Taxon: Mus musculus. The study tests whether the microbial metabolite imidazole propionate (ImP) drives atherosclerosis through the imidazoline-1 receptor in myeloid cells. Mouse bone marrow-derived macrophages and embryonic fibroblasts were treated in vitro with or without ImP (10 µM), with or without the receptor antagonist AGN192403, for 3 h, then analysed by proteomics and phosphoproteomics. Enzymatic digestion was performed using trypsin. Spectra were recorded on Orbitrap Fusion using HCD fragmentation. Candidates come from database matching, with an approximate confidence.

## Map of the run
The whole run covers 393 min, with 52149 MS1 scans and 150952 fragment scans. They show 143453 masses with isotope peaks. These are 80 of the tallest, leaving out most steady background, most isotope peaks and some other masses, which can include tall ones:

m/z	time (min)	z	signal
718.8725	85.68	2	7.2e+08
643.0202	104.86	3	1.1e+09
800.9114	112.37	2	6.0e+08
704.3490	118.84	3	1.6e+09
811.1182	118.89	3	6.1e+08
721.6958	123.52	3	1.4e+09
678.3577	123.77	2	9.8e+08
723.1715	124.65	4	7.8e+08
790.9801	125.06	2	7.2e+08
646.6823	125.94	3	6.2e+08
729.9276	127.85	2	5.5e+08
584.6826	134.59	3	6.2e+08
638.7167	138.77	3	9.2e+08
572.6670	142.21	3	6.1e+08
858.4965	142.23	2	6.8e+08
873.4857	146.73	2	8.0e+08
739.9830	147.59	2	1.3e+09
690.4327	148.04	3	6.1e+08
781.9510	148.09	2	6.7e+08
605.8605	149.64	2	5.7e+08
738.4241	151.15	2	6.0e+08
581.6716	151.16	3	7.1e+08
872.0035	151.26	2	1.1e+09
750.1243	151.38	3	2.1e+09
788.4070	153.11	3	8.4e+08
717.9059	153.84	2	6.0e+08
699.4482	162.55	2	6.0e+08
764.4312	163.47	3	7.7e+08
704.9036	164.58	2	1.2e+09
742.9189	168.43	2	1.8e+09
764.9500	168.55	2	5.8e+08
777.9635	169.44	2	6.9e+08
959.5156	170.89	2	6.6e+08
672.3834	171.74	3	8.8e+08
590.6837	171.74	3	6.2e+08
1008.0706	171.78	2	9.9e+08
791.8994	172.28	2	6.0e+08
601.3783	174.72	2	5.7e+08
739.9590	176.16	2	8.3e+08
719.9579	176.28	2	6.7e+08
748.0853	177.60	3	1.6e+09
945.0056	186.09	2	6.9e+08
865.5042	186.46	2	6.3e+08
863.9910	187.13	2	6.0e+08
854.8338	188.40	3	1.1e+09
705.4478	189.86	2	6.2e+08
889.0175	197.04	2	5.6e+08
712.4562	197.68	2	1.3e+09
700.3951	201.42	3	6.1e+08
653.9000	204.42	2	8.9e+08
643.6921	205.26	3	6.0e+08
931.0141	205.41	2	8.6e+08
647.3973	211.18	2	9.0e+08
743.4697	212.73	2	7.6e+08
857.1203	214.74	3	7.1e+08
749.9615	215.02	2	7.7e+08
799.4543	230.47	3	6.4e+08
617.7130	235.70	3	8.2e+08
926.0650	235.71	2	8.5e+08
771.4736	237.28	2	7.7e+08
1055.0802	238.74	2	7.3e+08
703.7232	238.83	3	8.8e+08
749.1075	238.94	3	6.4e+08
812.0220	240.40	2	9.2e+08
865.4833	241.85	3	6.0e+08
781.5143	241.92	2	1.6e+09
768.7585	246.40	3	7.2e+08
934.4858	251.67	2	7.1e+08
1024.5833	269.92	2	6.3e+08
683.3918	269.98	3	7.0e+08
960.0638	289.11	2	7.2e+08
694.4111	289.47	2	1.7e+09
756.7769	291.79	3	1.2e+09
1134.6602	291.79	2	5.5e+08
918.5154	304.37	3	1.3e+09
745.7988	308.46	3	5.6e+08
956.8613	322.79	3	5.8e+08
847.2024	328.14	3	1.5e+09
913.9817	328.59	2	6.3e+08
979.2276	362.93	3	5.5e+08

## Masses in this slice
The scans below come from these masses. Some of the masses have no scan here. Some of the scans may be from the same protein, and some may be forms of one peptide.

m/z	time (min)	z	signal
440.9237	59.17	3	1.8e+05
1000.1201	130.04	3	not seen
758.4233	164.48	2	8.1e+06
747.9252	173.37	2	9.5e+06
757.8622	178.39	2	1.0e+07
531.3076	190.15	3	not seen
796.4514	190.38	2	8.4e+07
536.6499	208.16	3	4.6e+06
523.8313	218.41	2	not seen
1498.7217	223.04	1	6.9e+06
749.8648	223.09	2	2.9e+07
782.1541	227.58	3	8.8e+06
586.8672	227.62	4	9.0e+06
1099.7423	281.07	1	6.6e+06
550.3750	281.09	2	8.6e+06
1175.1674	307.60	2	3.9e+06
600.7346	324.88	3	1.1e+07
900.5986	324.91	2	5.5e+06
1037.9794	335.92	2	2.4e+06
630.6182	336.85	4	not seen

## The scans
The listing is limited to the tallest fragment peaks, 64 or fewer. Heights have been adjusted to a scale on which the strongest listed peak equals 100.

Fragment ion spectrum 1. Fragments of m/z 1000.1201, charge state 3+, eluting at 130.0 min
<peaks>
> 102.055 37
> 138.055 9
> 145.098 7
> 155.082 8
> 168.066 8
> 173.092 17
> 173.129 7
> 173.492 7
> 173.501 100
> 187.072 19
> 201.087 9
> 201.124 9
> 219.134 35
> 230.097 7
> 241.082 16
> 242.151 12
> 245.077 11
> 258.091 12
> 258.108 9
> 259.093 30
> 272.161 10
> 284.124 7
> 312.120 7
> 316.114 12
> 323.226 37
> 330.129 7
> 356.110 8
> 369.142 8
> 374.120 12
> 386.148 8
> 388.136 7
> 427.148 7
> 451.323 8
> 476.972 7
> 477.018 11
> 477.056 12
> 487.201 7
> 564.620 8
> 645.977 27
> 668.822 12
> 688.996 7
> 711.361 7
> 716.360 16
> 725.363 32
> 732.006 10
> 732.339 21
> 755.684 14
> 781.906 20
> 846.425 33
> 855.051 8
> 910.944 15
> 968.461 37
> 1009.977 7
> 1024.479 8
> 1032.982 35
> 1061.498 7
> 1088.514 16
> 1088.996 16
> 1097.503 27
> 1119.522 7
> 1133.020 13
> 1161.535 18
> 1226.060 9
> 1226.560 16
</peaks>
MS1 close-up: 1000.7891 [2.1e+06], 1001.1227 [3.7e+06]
Likeliest peptide: (tmtpro)-PC(cam)QTHASYSLLEEDEEAGEEEATV
Certainty: 0.99
Peak annotations:
- 102.055: immonium E
- 201.124: y2-H2O
- 219.134: y2
- 258.108: int(EAG)
- 272.161: y3-H2O
- 312.120: int(EEA-H2O)
- 316.114: int(GEE)
- 330.129: int(EEA)
- 356.110: int(EED-H2O)
- 374.120: int(EED)
- 388.136: int(EEE)
- 668.822: b9 2+
- 716.360: b10-H2O 2+
- 725.363: b10 2+
- 781.906: b11 2+
- 846.425: b12 2+
- 910.944: b13 2+
- 968.461: b14 2+
- 1024.479: b15-NH3 2+
- 1032.982: b15 2+
- 1088.996: b16-NH3 2+
- 1097.503: b16 2+
- 1133.020: b17 2+
- 1161.535: b18 2+
- 1226.060: b19 2+
- 1226.560: b19 2+ isotope

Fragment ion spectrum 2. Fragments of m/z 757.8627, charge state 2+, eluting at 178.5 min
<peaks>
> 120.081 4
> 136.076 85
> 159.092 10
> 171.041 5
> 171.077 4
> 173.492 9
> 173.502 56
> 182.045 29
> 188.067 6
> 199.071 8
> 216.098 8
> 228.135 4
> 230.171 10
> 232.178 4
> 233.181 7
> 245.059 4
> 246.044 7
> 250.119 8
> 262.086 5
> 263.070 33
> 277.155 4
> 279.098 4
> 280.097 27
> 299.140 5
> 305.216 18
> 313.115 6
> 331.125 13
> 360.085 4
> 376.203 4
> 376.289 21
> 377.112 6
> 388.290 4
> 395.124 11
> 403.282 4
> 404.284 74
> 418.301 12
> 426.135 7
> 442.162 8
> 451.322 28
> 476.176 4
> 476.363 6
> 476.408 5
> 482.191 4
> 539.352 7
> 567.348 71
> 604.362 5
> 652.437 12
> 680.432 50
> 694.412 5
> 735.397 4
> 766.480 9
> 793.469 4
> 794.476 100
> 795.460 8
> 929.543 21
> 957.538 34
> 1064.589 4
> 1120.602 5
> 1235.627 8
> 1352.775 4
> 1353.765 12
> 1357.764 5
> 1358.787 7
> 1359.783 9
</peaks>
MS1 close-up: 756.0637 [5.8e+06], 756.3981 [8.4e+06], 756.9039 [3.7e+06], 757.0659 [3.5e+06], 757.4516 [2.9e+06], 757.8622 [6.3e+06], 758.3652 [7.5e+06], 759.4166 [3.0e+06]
Likeliest peptide: (tmtpro)-VYINYYDM(ox)N
Certainty: 0.99
Peak annotations:
- 136.076: immonium Y
- 216.098: y2-CH4SO
- 228.135: int(IN)
- 262.086: y2-H2O
- 263.070: y2-NH3
- 277.155: int(YI)
- 279.098: int(YD)
- 280.097: y2
- 305.216: cleaved tag
- 331.125: y3-CH4SO
- 376.289: a1
- 377.112: y3-H2O
- 395.124: y3
- 404.284: b1
- 426.135: int(YDM(ox))
- 442.162: int(YYD)
- 539.352: a2
- 567.348: b2
- 652.437: a3
- 680.432: b3
- 766.480: a4
- 794.476: b4
- 929.543: a5
- 957.538: b5
- 1120.602: b6
- 1235.627: b7

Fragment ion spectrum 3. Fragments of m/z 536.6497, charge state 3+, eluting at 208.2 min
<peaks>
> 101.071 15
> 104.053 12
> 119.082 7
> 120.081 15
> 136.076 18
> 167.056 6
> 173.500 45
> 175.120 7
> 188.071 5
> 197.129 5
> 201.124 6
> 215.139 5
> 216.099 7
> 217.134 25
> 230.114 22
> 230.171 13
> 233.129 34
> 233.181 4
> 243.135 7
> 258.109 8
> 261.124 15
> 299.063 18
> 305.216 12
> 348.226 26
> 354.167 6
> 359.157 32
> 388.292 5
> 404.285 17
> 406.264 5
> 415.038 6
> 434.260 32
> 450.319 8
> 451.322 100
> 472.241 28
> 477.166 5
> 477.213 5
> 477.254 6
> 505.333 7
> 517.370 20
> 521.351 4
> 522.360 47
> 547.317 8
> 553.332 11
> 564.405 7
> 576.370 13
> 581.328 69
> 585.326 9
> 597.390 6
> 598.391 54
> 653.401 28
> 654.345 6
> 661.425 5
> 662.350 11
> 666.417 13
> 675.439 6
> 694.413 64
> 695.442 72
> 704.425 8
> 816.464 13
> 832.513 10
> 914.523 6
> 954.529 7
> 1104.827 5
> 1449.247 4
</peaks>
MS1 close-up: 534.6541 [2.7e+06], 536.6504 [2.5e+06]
Likeliest peptide: TQEILSQLPFK(tmtpro)
Certainty: 0.98
Peak annotations:
- 101.071: immonium Q
- 120.081: immonium F
- 230.114: b2
- 305.216: cleaved tag
- 348.226: y3 2+
- 359.157: b3
- 451.322: y1
- 472.241: b4
- 585.326: b5
- 598.391: y2
- 654.345: b6-H2O
- 695.442: y3
Likely co-fragmented peptide: (tmtpro)-EFIPYMAK(tmtpro), 3+, precursor 536.31. Ions: y2 522.360, b2 581.328, y3 653.401, b3 694.413, y4 816.464, b5 954.529

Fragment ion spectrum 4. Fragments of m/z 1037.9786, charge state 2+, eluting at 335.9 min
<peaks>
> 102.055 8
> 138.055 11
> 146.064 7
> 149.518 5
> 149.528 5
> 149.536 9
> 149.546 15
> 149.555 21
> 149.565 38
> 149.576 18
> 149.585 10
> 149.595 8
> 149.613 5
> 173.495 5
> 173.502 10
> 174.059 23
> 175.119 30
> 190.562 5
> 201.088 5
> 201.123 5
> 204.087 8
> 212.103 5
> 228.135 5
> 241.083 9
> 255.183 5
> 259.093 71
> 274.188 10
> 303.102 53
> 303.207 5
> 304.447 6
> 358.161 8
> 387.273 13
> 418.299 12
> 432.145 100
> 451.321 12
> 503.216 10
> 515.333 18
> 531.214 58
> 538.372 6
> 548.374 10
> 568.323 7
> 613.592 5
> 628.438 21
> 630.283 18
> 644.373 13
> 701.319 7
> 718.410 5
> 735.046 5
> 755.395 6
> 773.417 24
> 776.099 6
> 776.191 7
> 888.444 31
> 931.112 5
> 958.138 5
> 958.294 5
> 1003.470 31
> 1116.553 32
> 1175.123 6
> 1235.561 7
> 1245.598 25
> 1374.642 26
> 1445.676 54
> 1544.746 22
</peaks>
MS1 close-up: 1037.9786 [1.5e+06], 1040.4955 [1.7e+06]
Likeliest peptide: (ac)-MEEVVAEELDDEEQLVR
Certainty: 0.99
Peak annotations:
- 102.055: immonium E
- 146.064: a1
- 174.059: b1
- 175.119: y1
- 201.088: int(AE)
- 241.083: int(EE-H2O)
- 259.093: int(EE)
- 274.188: y2
- 303.102: b2
- 358.161: int(EEV)
- 387.273: y3
- 432.145: b3
- 503.216: a4
- 515.333: y4
- 531.214: b4
- 630.283: b5
- 644.373: y5
- 701.319: b6
- 773.417: y6
- 888.444: y7
- 1003.470: y8
- 1116.553: y9
- 1245.598: y10
- 1374.642: y11
- 1445.676: y12
- 1544.746: y13

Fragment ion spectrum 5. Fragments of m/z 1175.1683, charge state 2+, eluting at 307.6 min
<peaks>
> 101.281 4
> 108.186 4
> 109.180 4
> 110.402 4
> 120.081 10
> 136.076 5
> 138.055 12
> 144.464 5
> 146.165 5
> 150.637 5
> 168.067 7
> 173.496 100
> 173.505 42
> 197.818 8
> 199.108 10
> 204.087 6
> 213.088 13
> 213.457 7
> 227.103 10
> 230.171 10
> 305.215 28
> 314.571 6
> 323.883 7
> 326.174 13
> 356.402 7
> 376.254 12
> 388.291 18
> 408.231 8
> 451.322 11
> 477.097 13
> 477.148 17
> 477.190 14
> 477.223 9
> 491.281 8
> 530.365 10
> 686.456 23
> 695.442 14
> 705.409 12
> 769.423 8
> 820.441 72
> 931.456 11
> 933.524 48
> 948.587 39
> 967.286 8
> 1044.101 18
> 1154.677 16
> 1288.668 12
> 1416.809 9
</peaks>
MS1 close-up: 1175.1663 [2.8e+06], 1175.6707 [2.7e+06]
Likeliest peptide: (tmtpro)-ADTLDLPEELPGVK(tmtpro)PF
Certainty: 0.99
Peak annotations:
- 120.081: immonium F
- 305.215: cleaved tag
- 326.174: int(DLP)
- 376.254: b1
- 491.281: b2
- 686.456: int(PGVK(tmtpro))
- 695.442: y3
- 705.409: b4
- 820.441: b5
- 933.524: b6
- 948.587: y6
- 1044.101: b14 2+
- 1288.668: b9
- 1416.809: y10

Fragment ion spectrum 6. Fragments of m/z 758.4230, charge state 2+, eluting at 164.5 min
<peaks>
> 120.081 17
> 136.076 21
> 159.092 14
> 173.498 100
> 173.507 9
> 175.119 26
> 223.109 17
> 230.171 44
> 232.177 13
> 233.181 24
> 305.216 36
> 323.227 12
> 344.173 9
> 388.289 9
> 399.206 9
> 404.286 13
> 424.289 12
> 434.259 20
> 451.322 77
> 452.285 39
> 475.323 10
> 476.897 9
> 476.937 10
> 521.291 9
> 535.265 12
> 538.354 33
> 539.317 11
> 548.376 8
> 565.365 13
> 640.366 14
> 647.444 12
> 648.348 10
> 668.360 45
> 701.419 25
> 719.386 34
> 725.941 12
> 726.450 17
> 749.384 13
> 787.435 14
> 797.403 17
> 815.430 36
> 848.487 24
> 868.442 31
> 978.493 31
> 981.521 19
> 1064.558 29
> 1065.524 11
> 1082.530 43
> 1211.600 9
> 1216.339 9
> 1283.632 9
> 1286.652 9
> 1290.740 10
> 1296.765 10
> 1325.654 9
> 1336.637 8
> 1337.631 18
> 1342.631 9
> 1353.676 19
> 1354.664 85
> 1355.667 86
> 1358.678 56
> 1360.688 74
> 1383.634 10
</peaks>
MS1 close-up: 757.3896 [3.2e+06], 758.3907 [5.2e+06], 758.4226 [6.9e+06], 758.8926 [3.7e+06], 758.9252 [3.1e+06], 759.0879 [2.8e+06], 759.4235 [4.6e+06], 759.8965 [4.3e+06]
Likeliest peptide: (tmtpro)-FSEFYSK(tmtpro)
Certainty: 0.99
Peak annotations:
- 120.081: immonium F
- 136.076: immonium Y
- 305.216: cleaved tag
- 424.289: a1
- 451.322: y1
- 452.285: b1
- 538.354: y2
- 539.317: b2
- 640.366: a3
- 668.360: b3
- 701.419: y3
- 787.435: a4
- 815.430: b4
- 848.487: y4
- 978.493: b5
- 1064.558: y6
- 1065.524: b6
Likely co-fragmented peptide: (tmtpro)-ESFEAISSWR, 2+, precursor 758.39. Ions: y1 175.119, b2 521.291, y4 535.265, y5 648.348, y6 719.386, b4 797.403, b5 868.442, b6 981.521, y9 1082.530

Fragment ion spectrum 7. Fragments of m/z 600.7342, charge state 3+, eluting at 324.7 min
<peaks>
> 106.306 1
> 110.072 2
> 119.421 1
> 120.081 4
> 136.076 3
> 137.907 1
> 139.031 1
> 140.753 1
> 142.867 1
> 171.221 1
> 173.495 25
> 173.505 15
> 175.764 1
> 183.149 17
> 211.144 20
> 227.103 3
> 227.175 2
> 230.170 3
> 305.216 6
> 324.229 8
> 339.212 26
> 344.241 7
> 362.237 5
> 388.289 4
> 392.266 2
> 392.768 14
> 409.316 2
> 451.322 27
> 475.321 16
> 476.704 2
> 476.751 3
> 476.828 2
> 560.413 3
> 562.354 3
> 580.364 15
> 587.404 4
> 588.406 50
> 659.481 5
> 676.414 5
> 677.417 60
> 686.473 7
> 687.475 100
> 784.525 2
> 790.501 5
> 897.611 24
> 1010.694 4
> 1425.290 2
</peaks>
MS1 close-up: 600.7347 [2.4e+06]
Likeliest peptide: (tmtpro)-GLLVPILLPEK(tmtpro)
Certainty: 0.99
Peak annotations:
- 183.149: int(PI-CO)
- 211.144: int(PI)
- 227.103: int(PE)
- 227.175: int(LL)
- 305.216: cleaved tag
- 324.229: int(PIL)
- 339.212: y3 2+
- 362.237: b1
- 451.322: y1
- 475.321: b2
- 560.413: a3
- 562.354: y2-H2O
- 580.364: y2
- 588.406: b3
- 659.481: a4
- 677.417: y3
- 687.475: b4
- 784.525: b5
- 790.501: y4
- 897.611: b6
- 1010.694: b7

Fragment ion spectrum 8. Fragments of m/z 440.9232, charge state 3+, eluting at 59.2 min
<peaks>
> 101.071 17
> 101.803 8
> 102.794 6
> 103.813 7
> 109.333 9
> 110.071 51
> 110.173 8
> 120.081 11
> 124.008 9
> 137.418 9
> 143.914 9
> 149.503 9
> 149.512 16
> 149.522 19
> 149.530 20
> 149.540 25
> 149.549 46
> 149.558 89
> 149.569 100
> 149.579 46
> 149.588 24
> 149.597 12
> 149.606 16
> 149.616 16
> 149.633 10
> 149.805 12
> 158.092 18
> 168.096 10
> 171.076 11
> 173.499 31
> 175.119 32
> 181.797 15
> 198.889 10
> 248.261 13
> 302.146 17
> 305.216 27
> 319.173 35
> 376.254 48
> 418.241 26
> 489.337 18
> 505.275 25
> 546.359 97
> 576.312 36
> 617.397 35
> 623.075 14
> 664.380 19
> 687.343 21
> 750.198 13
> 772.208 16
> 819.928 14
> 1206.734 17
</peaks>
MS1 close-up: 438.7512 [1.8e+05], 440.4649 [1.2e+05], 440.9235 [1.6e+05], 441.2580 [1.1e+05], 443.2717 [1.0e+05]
Likeliest peptide: (tmtpro)-ALGAQASVGSR
Certainty: 0.99
Peak annotations:
- 101.071: immonium Q
- 158.092: y1-NH3
- 175.119: y1
- 302.146: y3-NH3
- 305.216: cleaved tag
- 319.173: y3
- 376.254: b1
- 418.241: y4
- 489.337: b2
- 505.275: y5
- 546.359: b3
- 576.312: y6
- 617.397: b4
- 687.343: y7-NH3

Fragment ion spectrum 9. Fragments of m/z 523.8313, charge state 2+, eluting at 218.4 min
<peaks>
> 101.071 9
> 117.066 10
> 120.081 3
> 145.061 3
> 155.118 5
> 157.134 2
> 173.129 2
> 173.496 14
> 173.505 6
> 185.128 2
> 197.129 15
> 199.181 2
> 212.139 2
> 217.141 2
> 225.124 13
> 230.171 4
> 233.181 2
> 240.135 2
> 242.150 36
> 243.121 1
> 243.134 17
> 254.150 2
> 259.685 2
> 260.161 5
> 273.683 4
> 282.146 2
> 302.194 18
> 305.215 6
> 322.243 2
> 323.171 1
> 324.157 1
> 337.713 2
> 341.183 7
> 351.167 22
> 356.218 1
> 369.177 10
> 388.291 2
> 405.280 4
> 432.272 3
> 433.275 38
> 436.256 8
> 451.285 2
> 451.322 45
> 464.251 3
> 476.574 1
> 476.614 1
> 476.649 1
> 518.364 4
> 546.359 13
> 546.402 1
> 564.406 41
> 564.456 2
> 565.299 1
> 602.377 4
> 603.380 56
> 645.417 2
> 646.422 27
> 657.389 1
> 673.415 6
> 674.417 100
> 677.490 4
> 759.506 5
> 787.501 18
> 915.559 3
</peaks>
Likeliest peptide: (tmtpro)-QIGALQL
Certainty: 0.85
Peak annotations:
- 101.071: immonium Q
- 157.134: int(AL-CO)
- 185.128: int(AL)
- 242.150: y2-H2O
- 243.134: y2-NH3
- 260.161: y2
- 305.215: cleaved tag
- 356.218: y3-NH3
- 405.280: a1
- 433.275: b1
- 518.364: a2
- 546.359: b2
- 603.380: b3
- 646.422: a4
- 657.389: b4-NH3
- 674.417: b4
- 759.506: a5
- 787.501: b5
- 915.559: b6

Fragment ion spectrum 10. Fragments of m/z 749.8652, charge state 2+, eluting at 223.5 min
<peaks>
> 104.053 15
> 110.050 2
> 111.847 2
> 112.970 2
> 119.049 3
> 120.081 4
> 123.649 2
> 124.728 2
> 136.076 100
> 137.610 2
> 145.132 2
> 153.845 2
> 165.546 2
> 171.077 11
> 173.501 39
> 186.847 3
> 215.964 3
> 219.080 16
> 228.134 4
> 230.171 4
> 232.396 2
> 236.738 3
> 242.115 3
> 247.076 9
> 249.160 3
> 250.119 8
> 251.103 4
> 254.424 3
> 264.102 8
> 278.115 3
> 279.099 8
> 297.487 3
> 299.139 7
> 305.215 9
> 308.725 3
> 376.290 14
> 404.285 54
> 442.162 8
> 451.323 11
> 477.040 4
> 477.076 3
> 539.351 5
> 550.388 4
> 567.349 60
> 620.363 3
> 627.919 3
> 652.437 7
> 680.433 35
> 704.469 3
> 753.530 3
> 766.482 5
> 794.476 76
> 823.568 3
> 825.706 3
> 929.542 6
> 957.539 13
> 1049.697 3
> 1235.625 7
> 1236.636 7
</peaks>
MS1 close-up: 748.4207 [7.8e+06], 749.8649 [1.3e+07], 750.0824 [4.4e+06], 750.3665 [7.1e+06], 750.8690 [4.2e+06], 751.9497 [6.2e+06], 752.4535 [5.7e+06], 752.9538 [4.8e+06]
Compared with scan 2, the neutral mass is about 16.00 Da lighter. The peaks in common include scan 2's b1, b2, b3, b4, b5 and b7. Moved by the same mass: scan 2's y2 to 264.102.
Likeliest peptide: (tmtpro)-VYINYYDMN
Certainty: 0.98
Peak annotations:
- 104.053: immonium M
- 136.076: immonium Y
- 228.134: int(IN)
- 247.076: y2-NH3
- 250.119: int(NY-CO)
- 251.103: int(YD-CO)
- 264.102: y2
- 278.115: int(NY)
- 279.099: int(YD)
- 305.215: cleaved tag
- 376.290: a1
- 404.285: b1
- 442.162: int(YYD)
- 539.351: a2
- 567.349: b2
- 652.437: a3
- 680.433: b3
- 766.482: a4
- 794.476: b4
- 929.542: a5
- 957.539: b5
- 1235.625: b7
- 1236.636: b7 isotope

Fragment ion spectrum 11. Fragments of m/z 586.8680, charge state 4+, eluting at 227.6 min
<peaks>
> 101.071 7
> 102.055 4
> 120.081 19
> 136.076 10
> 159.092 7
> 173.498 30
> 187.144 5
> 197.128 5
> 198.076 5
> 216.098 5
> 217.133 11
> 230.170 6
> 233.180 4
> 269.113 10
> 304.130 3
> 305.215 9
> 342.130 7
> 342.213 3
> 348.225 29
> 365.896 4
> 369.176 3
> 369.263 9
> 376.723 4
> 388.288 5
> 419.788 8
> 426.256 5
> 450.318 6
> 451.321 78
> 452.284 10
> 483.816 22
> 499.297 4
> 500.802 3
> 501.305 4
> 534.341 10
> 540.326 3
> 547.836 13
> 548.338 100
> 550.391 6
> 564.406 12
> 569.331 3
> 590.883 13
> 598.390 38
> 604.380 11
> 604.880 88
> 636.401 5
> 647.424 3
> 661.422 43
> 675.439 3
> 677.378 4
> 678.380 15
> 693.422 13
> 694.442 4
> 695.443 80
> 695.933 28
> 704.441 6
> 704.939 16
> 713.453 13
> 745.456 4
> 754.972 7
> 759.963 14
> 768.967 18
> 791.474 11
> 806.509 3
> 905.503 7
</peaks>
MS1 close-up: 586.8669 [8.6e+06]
Compared with scan 3, this peptide measures about 736.52 Da heavier. Shared peaks include scan 3's y1, y2, y3 and y3 2+.
Likeliest peptide: (tmtpro)-K(tmtpro)TQEILSQLPFK(tmtpro)
Certainty: 0.99
Peak annotations:
- 101.071: immonium Q
- 102.055: immonium E
- 120.081: immonium F
- 216.098: int(SQ)
- 305.215: cleaved tag
- 348.225: y3 2+
- 369.263: b1 2+
- 419.788: b2 2+
- 451.321: y1
- 483.816: b3 2+
- 548.338: b4 2+
- 598.390: y2
- 604.880: b5 2+
- 661.422: b6 2+
- 695.443: y3
- 695.933: b7-H2O 2+
- 704.939: b7 2+
- 759.963: b8-H2O 2+
- 768.967: b8 2+

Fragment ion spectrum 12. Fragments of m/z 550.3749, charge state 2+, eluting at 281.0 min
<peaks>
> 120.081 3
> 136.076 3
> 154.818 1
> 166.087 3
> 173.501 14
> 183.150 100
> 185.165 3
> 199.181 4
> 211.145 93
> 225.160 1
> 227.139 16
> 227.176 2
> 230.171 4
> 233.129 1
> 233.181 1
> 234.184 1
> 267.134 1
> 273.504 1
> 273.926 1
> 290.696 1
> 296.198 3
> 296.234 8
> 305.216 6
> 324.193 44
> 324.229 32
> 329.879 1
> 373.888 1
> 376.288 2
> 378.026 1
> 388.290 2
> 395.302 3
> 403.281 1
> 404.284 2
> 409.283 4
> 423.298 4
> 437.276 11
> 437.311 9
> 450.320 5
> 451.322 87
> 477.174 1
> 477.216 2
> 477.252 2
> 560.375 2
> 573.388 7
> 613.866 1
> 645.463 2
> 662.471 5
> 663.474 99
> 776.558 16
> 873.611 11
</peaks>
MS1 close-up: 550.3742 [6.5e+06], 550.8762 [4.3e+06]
Likeliest peptide: (ac)-ALPIIVK(tmtpro)
Certainty: 0.95
Peak annotations:
- 183.150: int(LP-CO)
- 199.181: int(II-CO)
- 211.145: int(LP)
- 227.139: b2
- 227.176: int(II)
- 296.198: a3
- 305.216: cleaved tag
- 324.193: b3
- 324.229: int(LPI)
- 409.283: a4
- 423.298: int(PIIV)
- 437.276: b4
- 437.311: y5 2+
- 451.322: y1
- 645.463: y3-H2O
- 663.474: y3
- 776.558: y4
- 873.611: y5

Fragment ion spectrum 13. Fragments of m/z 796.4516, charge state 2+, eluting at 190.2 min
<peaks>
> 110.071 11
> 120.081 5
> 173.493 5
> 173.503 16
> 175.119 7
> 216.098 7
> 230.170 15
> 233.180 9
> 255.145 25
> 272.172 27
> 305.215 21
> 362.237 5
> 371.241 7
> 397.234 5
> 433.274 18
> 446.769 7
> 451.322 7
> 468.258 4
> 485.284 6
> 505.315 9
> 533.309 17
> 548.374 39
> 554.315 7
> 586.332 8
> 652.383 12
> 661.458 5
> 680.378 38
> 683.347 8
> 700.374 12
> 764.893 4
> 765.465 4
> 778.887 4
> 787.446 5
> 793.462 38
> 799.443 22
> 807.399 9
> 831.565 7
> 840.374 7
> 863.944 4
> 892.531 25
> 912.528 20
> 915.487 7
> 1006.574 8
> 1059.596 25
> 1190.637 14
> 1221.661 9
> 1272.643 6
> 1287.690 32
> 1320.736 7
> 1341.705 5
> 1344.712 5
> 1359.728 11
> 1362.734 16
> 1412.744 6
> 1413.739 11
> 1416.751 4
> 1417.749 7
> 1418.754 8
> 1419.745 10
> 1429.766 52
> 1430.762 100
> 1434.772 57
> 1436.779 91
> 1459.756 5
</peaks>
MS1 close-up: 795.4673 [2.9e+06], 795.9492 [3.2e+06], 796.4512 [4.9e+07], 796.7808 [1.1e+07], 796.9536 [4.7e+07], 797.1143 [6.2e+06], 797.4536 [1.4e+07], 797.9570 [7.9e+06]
Likeliest peptide: (tmtpro)-PMFIVNTNVPR
Certainty: 0.99
Peak annotations:
- 120.081: immonium F
- 175.119: y1
- 255.145: y2-NH3
- 272.172: y2
- 305.215: cleaved tag
- 371.241: y3
- 468.258: y4-NH3
- 485.284: y4
- 505.315: a2
- 533.309: b2
- 586.332: y5
- 652.383: a3
- 680.378: b3
- 683.347: y6-NH3
- 700.374: y6
- 765.465: a4
- 787.446: parent-H2O 2+
- 793.462: b4
- 799.443: y7
- 892.531: b5
- 912.528: y8
- 1006.574: b6
- 1059.596: y9
- 1190.637: y10
- 1221.661: b8
- 1320.736: b9

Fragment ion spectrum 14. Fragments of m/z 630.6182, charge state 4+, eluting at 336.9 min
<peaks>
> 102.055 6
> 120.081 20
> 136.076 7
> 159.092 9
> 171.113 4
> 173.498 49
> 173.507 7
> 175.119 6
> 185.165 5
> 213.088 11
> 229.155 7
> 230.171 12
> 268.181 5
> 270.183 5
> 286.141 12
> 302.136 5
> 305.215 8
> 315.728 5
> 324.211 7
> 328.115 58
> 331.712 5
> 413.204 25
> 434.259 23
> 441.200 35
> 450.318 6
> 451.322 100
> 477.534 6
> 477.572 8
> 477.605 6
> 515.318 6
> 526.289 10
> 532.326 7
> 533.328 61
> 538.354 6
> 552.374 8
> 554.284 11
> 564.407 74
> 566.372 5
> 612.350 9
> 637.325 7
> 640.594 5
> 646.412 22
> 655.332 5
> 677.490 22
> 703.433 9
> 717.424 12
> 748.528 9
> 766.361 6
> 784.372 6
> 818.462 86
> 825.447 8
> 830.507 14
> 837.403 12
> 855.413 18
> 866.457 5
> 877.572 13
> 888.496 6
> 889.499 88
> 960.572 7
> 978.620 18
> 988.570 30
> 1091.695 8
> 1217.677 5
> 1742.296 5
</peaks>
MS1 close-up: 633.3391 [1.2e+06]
Likeliest peptide: (tmtpro)-EVLGDAVPDDILTEAILK(tmtpro)
Certainty: 0.99
Peak annotations:
- 102.055: immonium E
- 171.113: int(LG)
- 213.088: int(PD)
- 270.183: int(VLG)
- 286.141: int(LGD)
- 302.136: int(TEA)
- 305.215: cleaved tag
- 328.115: int(PDD)
- 434.259: b1
- 441.200: int(PDDI)
- 451.322: y1
- 515.318: b2-H2O
- 533.328: b2
- 554.284: int(PDDIL)
- 564.407: y2
- 646.412: b3
- 655.332: int(PDDILT)
- 677.490: y3
- 703.433: b4
- 748.528: y4
- 818.462: b5
- 877.572: y5
- 889.499: b6
- 960.572: a7
- 978.620: y6
- 988.570: b7
- 1091.695: y7

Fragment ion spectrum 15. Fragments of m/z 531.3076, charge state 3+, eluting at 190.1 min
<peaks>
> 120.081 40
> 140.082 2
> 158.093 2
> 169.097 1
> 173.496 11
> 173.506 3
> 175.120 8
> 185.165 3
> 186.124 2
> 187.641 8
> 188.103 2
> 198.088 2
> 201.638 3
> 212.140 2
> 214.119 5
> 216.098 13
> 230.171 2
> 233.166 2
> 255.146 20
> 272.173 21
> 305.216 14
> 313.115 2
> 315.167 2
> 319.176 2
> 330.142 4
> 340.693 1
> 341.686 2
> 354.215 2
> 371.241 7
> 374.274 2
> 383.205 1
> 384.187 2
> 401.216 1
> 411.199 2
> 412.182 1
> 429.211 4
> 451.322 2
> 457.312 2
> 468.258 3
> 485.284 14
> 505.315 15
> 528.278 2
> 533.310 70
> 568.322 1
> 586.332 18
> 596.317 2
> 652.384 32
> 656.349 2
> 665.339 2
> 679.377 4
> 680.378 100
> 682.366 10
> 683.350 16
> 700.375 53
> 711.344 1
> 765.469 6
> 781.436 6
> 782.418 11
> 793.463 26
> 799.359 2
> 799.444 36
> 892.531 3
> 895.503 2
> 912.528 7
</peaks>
Same neutral mass as scan 13, in a different charge state and at about the same time. Recurring here: scan 13's y1, y2, y3, y4, y5, y6, y7 and y8.
Likeliest peptide: (tmtpro)-PMFIVNTNVPR
Certainty: 0.90
Peak annotations:
- 120.081: immonium F
- 158.093: y1-NH3
- 175.120: y1
- 186.124: y3 2+
- 188.103: int(NT-CO)
- 198.088: int(NT-H2O)
- 214.119: int(VN)
- 216.098: int(NT)
- 255.146: y2-NH3
- 272.173: y2
- 305.216: cleaved tag
- 315.167: int(VNT)
- 330.142: int(NTN)
- 341.686: y6-H2O 2+
- 354.215: y3-NH3
- 371.241: y3
- 374.274: a1
- 429.211: int(VNTN)
- 468.258: y4-NH3
- 485.284: y4
- 505.315: a2
- 533.310: b2
- 568.322: y5-H2O
- 586.332: y5
- 652.384: a3
- 680.378: b3
- 682.366: y6-H2O
- 683.350: y6-NH3
- 700.375: y6
- 765.469: a4
- 781.436: y7-H2O
- 782.418: y7-NH3
- 793.463: b4
- 799.444: y7
- 892.531: b5
- 895.503: y8-NH3
- 912.528: y8

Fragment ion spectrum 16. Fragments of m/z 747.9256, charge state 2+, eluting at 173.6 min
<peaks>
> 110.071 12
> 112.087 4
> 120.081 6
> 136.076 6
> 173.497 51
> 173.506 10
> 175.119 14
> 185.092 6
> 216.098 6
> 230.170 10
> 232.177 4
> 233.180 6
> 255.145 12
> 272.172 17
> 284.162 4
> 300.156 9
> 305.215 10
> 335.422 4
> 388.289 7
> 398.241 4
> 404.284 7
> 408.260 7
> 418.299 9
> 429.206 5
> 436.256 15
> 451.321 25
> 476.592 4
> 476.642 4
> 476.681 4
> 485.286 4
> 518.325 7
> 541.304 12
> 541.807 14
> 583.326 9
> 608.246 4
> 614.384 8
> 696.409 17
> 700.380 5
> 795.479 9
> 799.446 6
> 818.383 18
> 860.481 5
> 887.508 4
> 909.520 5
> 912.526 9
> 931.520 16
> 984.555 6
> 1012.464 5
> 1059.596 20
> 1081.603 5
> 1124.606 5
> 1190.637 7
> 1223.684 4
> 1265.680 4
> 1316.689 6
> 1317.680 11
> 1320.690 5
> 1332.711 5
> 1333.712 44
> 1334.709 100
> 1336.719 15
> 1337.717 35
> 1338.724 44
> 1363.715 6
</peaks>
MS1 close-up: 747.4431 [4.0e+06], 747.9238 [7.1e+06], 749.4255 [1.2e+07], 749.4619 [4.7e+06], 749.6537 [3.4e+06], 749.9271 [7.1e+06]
Compared with scan 13, the neutral mass is about 97.05 Da lighter. Recurring here: scan 13's y1, y2, y4, y6, y7, y8 and y9. Shifted by that mass: that scan's b2 to 436.256 (b1 here), b3 to 583.326 (b2 here), b4 to 696.409 (b3 here), b5 to 795.479 (b4 here), b6 to 909.520 (b5 here).
Likeliest peptide: (tmtpro)-MFIVNTNVPR
Certainty: 0.99
Peak annotations:
- 112.087: immonium R-NH3
- 120.081: immonium F
- 175.119: y1
- 255.145: y2-NH3
- 272.172: y2
- 305.215: cleaved tag
- 408.260: a1
- 436.256: b1
- 485.286: y4
- 583.326: b2
- 696.409: b3
- 700.380: y6
- 795.479: b4
- 799.446: y7
- 909.520: b5
- 912.526: y8
- 1059.596: y9
- 1124.606: b7
- 1223.684: b8

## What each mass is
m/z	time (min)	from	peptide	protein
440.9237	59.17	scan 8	(tmtpro)-ALGAQASVGSR	Babam1
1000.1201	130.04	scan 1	(tmtpro)-PC(cam)QTHASYSLLEEDEEAGEEEATV	Babam1
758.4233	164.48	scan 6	(tmtpro)-FSEFYSK(tmtpro)	Ublcp1
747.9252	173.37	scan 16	(tmtpro)-MFIVNTNVPR	Mif
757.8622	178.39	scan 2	(tmtpro)-VYINYYDM(ox)N	Mif
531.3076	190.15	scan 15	(tmtpro)-PMFIVNTNVPR	Mif
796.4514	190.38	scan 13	(tmtpro)-PMFIVNTNVPR	Mif
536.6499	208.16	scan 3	TQEILSQLPFK(tmtpro)	Glrx
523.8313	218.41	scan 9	(tmtpro)-QIGALQL	Glrx
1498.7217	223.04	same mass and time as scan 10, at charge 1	(tmtpro)-VYINYYDMN	Mif
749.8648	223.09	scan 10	(tmtpro)-VYINYYDMN	Mif
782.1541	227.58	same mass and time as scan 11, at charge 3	(tmtpro)-K(tmtpro)TQEILSQLPFK(tmtpro)	Glrx
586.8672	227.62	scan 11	(tmtpro)-K(tmtpro)TQEILSQLPFK(tmtpro)	Glrx
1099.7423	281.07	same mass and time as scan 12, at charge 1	(ac)-ALPIIVK(tmtpro)	Ublcp1
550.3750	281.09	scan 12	(ac)-ALPIIVK(tmtpro)	Ublcp1
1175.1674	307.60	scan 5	(tmtpro)-ADTLDLPEELPGVK(tmtpro)PF	Mmut
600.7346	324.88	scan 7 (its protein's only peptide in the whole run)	(tmtpro)-GLLVPILLPEK(tmtpro)	Mpdu1 (rests on one peptide)
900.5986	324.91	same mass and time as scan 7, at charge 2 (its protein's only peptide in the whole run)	(tmtpro)-GLLVPILLPEK(tmtpro)	Mpdu1 (rests on one peptide)
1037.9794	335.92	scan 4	(ac)-MEEVVAEELDDEEQLVR	Otud6b
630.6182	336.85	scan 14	(tmtpro)-EVLGDAVPDDILTEAILK(tmtpro)	Hbs1l

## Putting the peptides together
- Scans 1 and 8: 2 peptides of BRISC and BRCA1-A complex member 1 (Babam1, Q3UI43). These scans cover residues 42-52 and 310-333 of its 333 residues.
- Scans 2, 10, 13, 15 and 16: 3 peptides of Macrophage migration inhibitory factor (Mif, P34884). These scans cover residues 2-12 and 95-103 of its 115 residues.
- Scans 3, 9 and 11: 3 peptides of Glutaredoxin-1 (Glrx, Q9QUH0). These scans cover residues 28-39 and 101-107 of its 107 residues.
- Scans 6 and 12: 2 peptides of Ubiquitin-like domain-containing CTD phosphatase 1 (Ublcp1, Q8BGR9). These scans cover residues 2-8 and 239-245 of its 318 residues.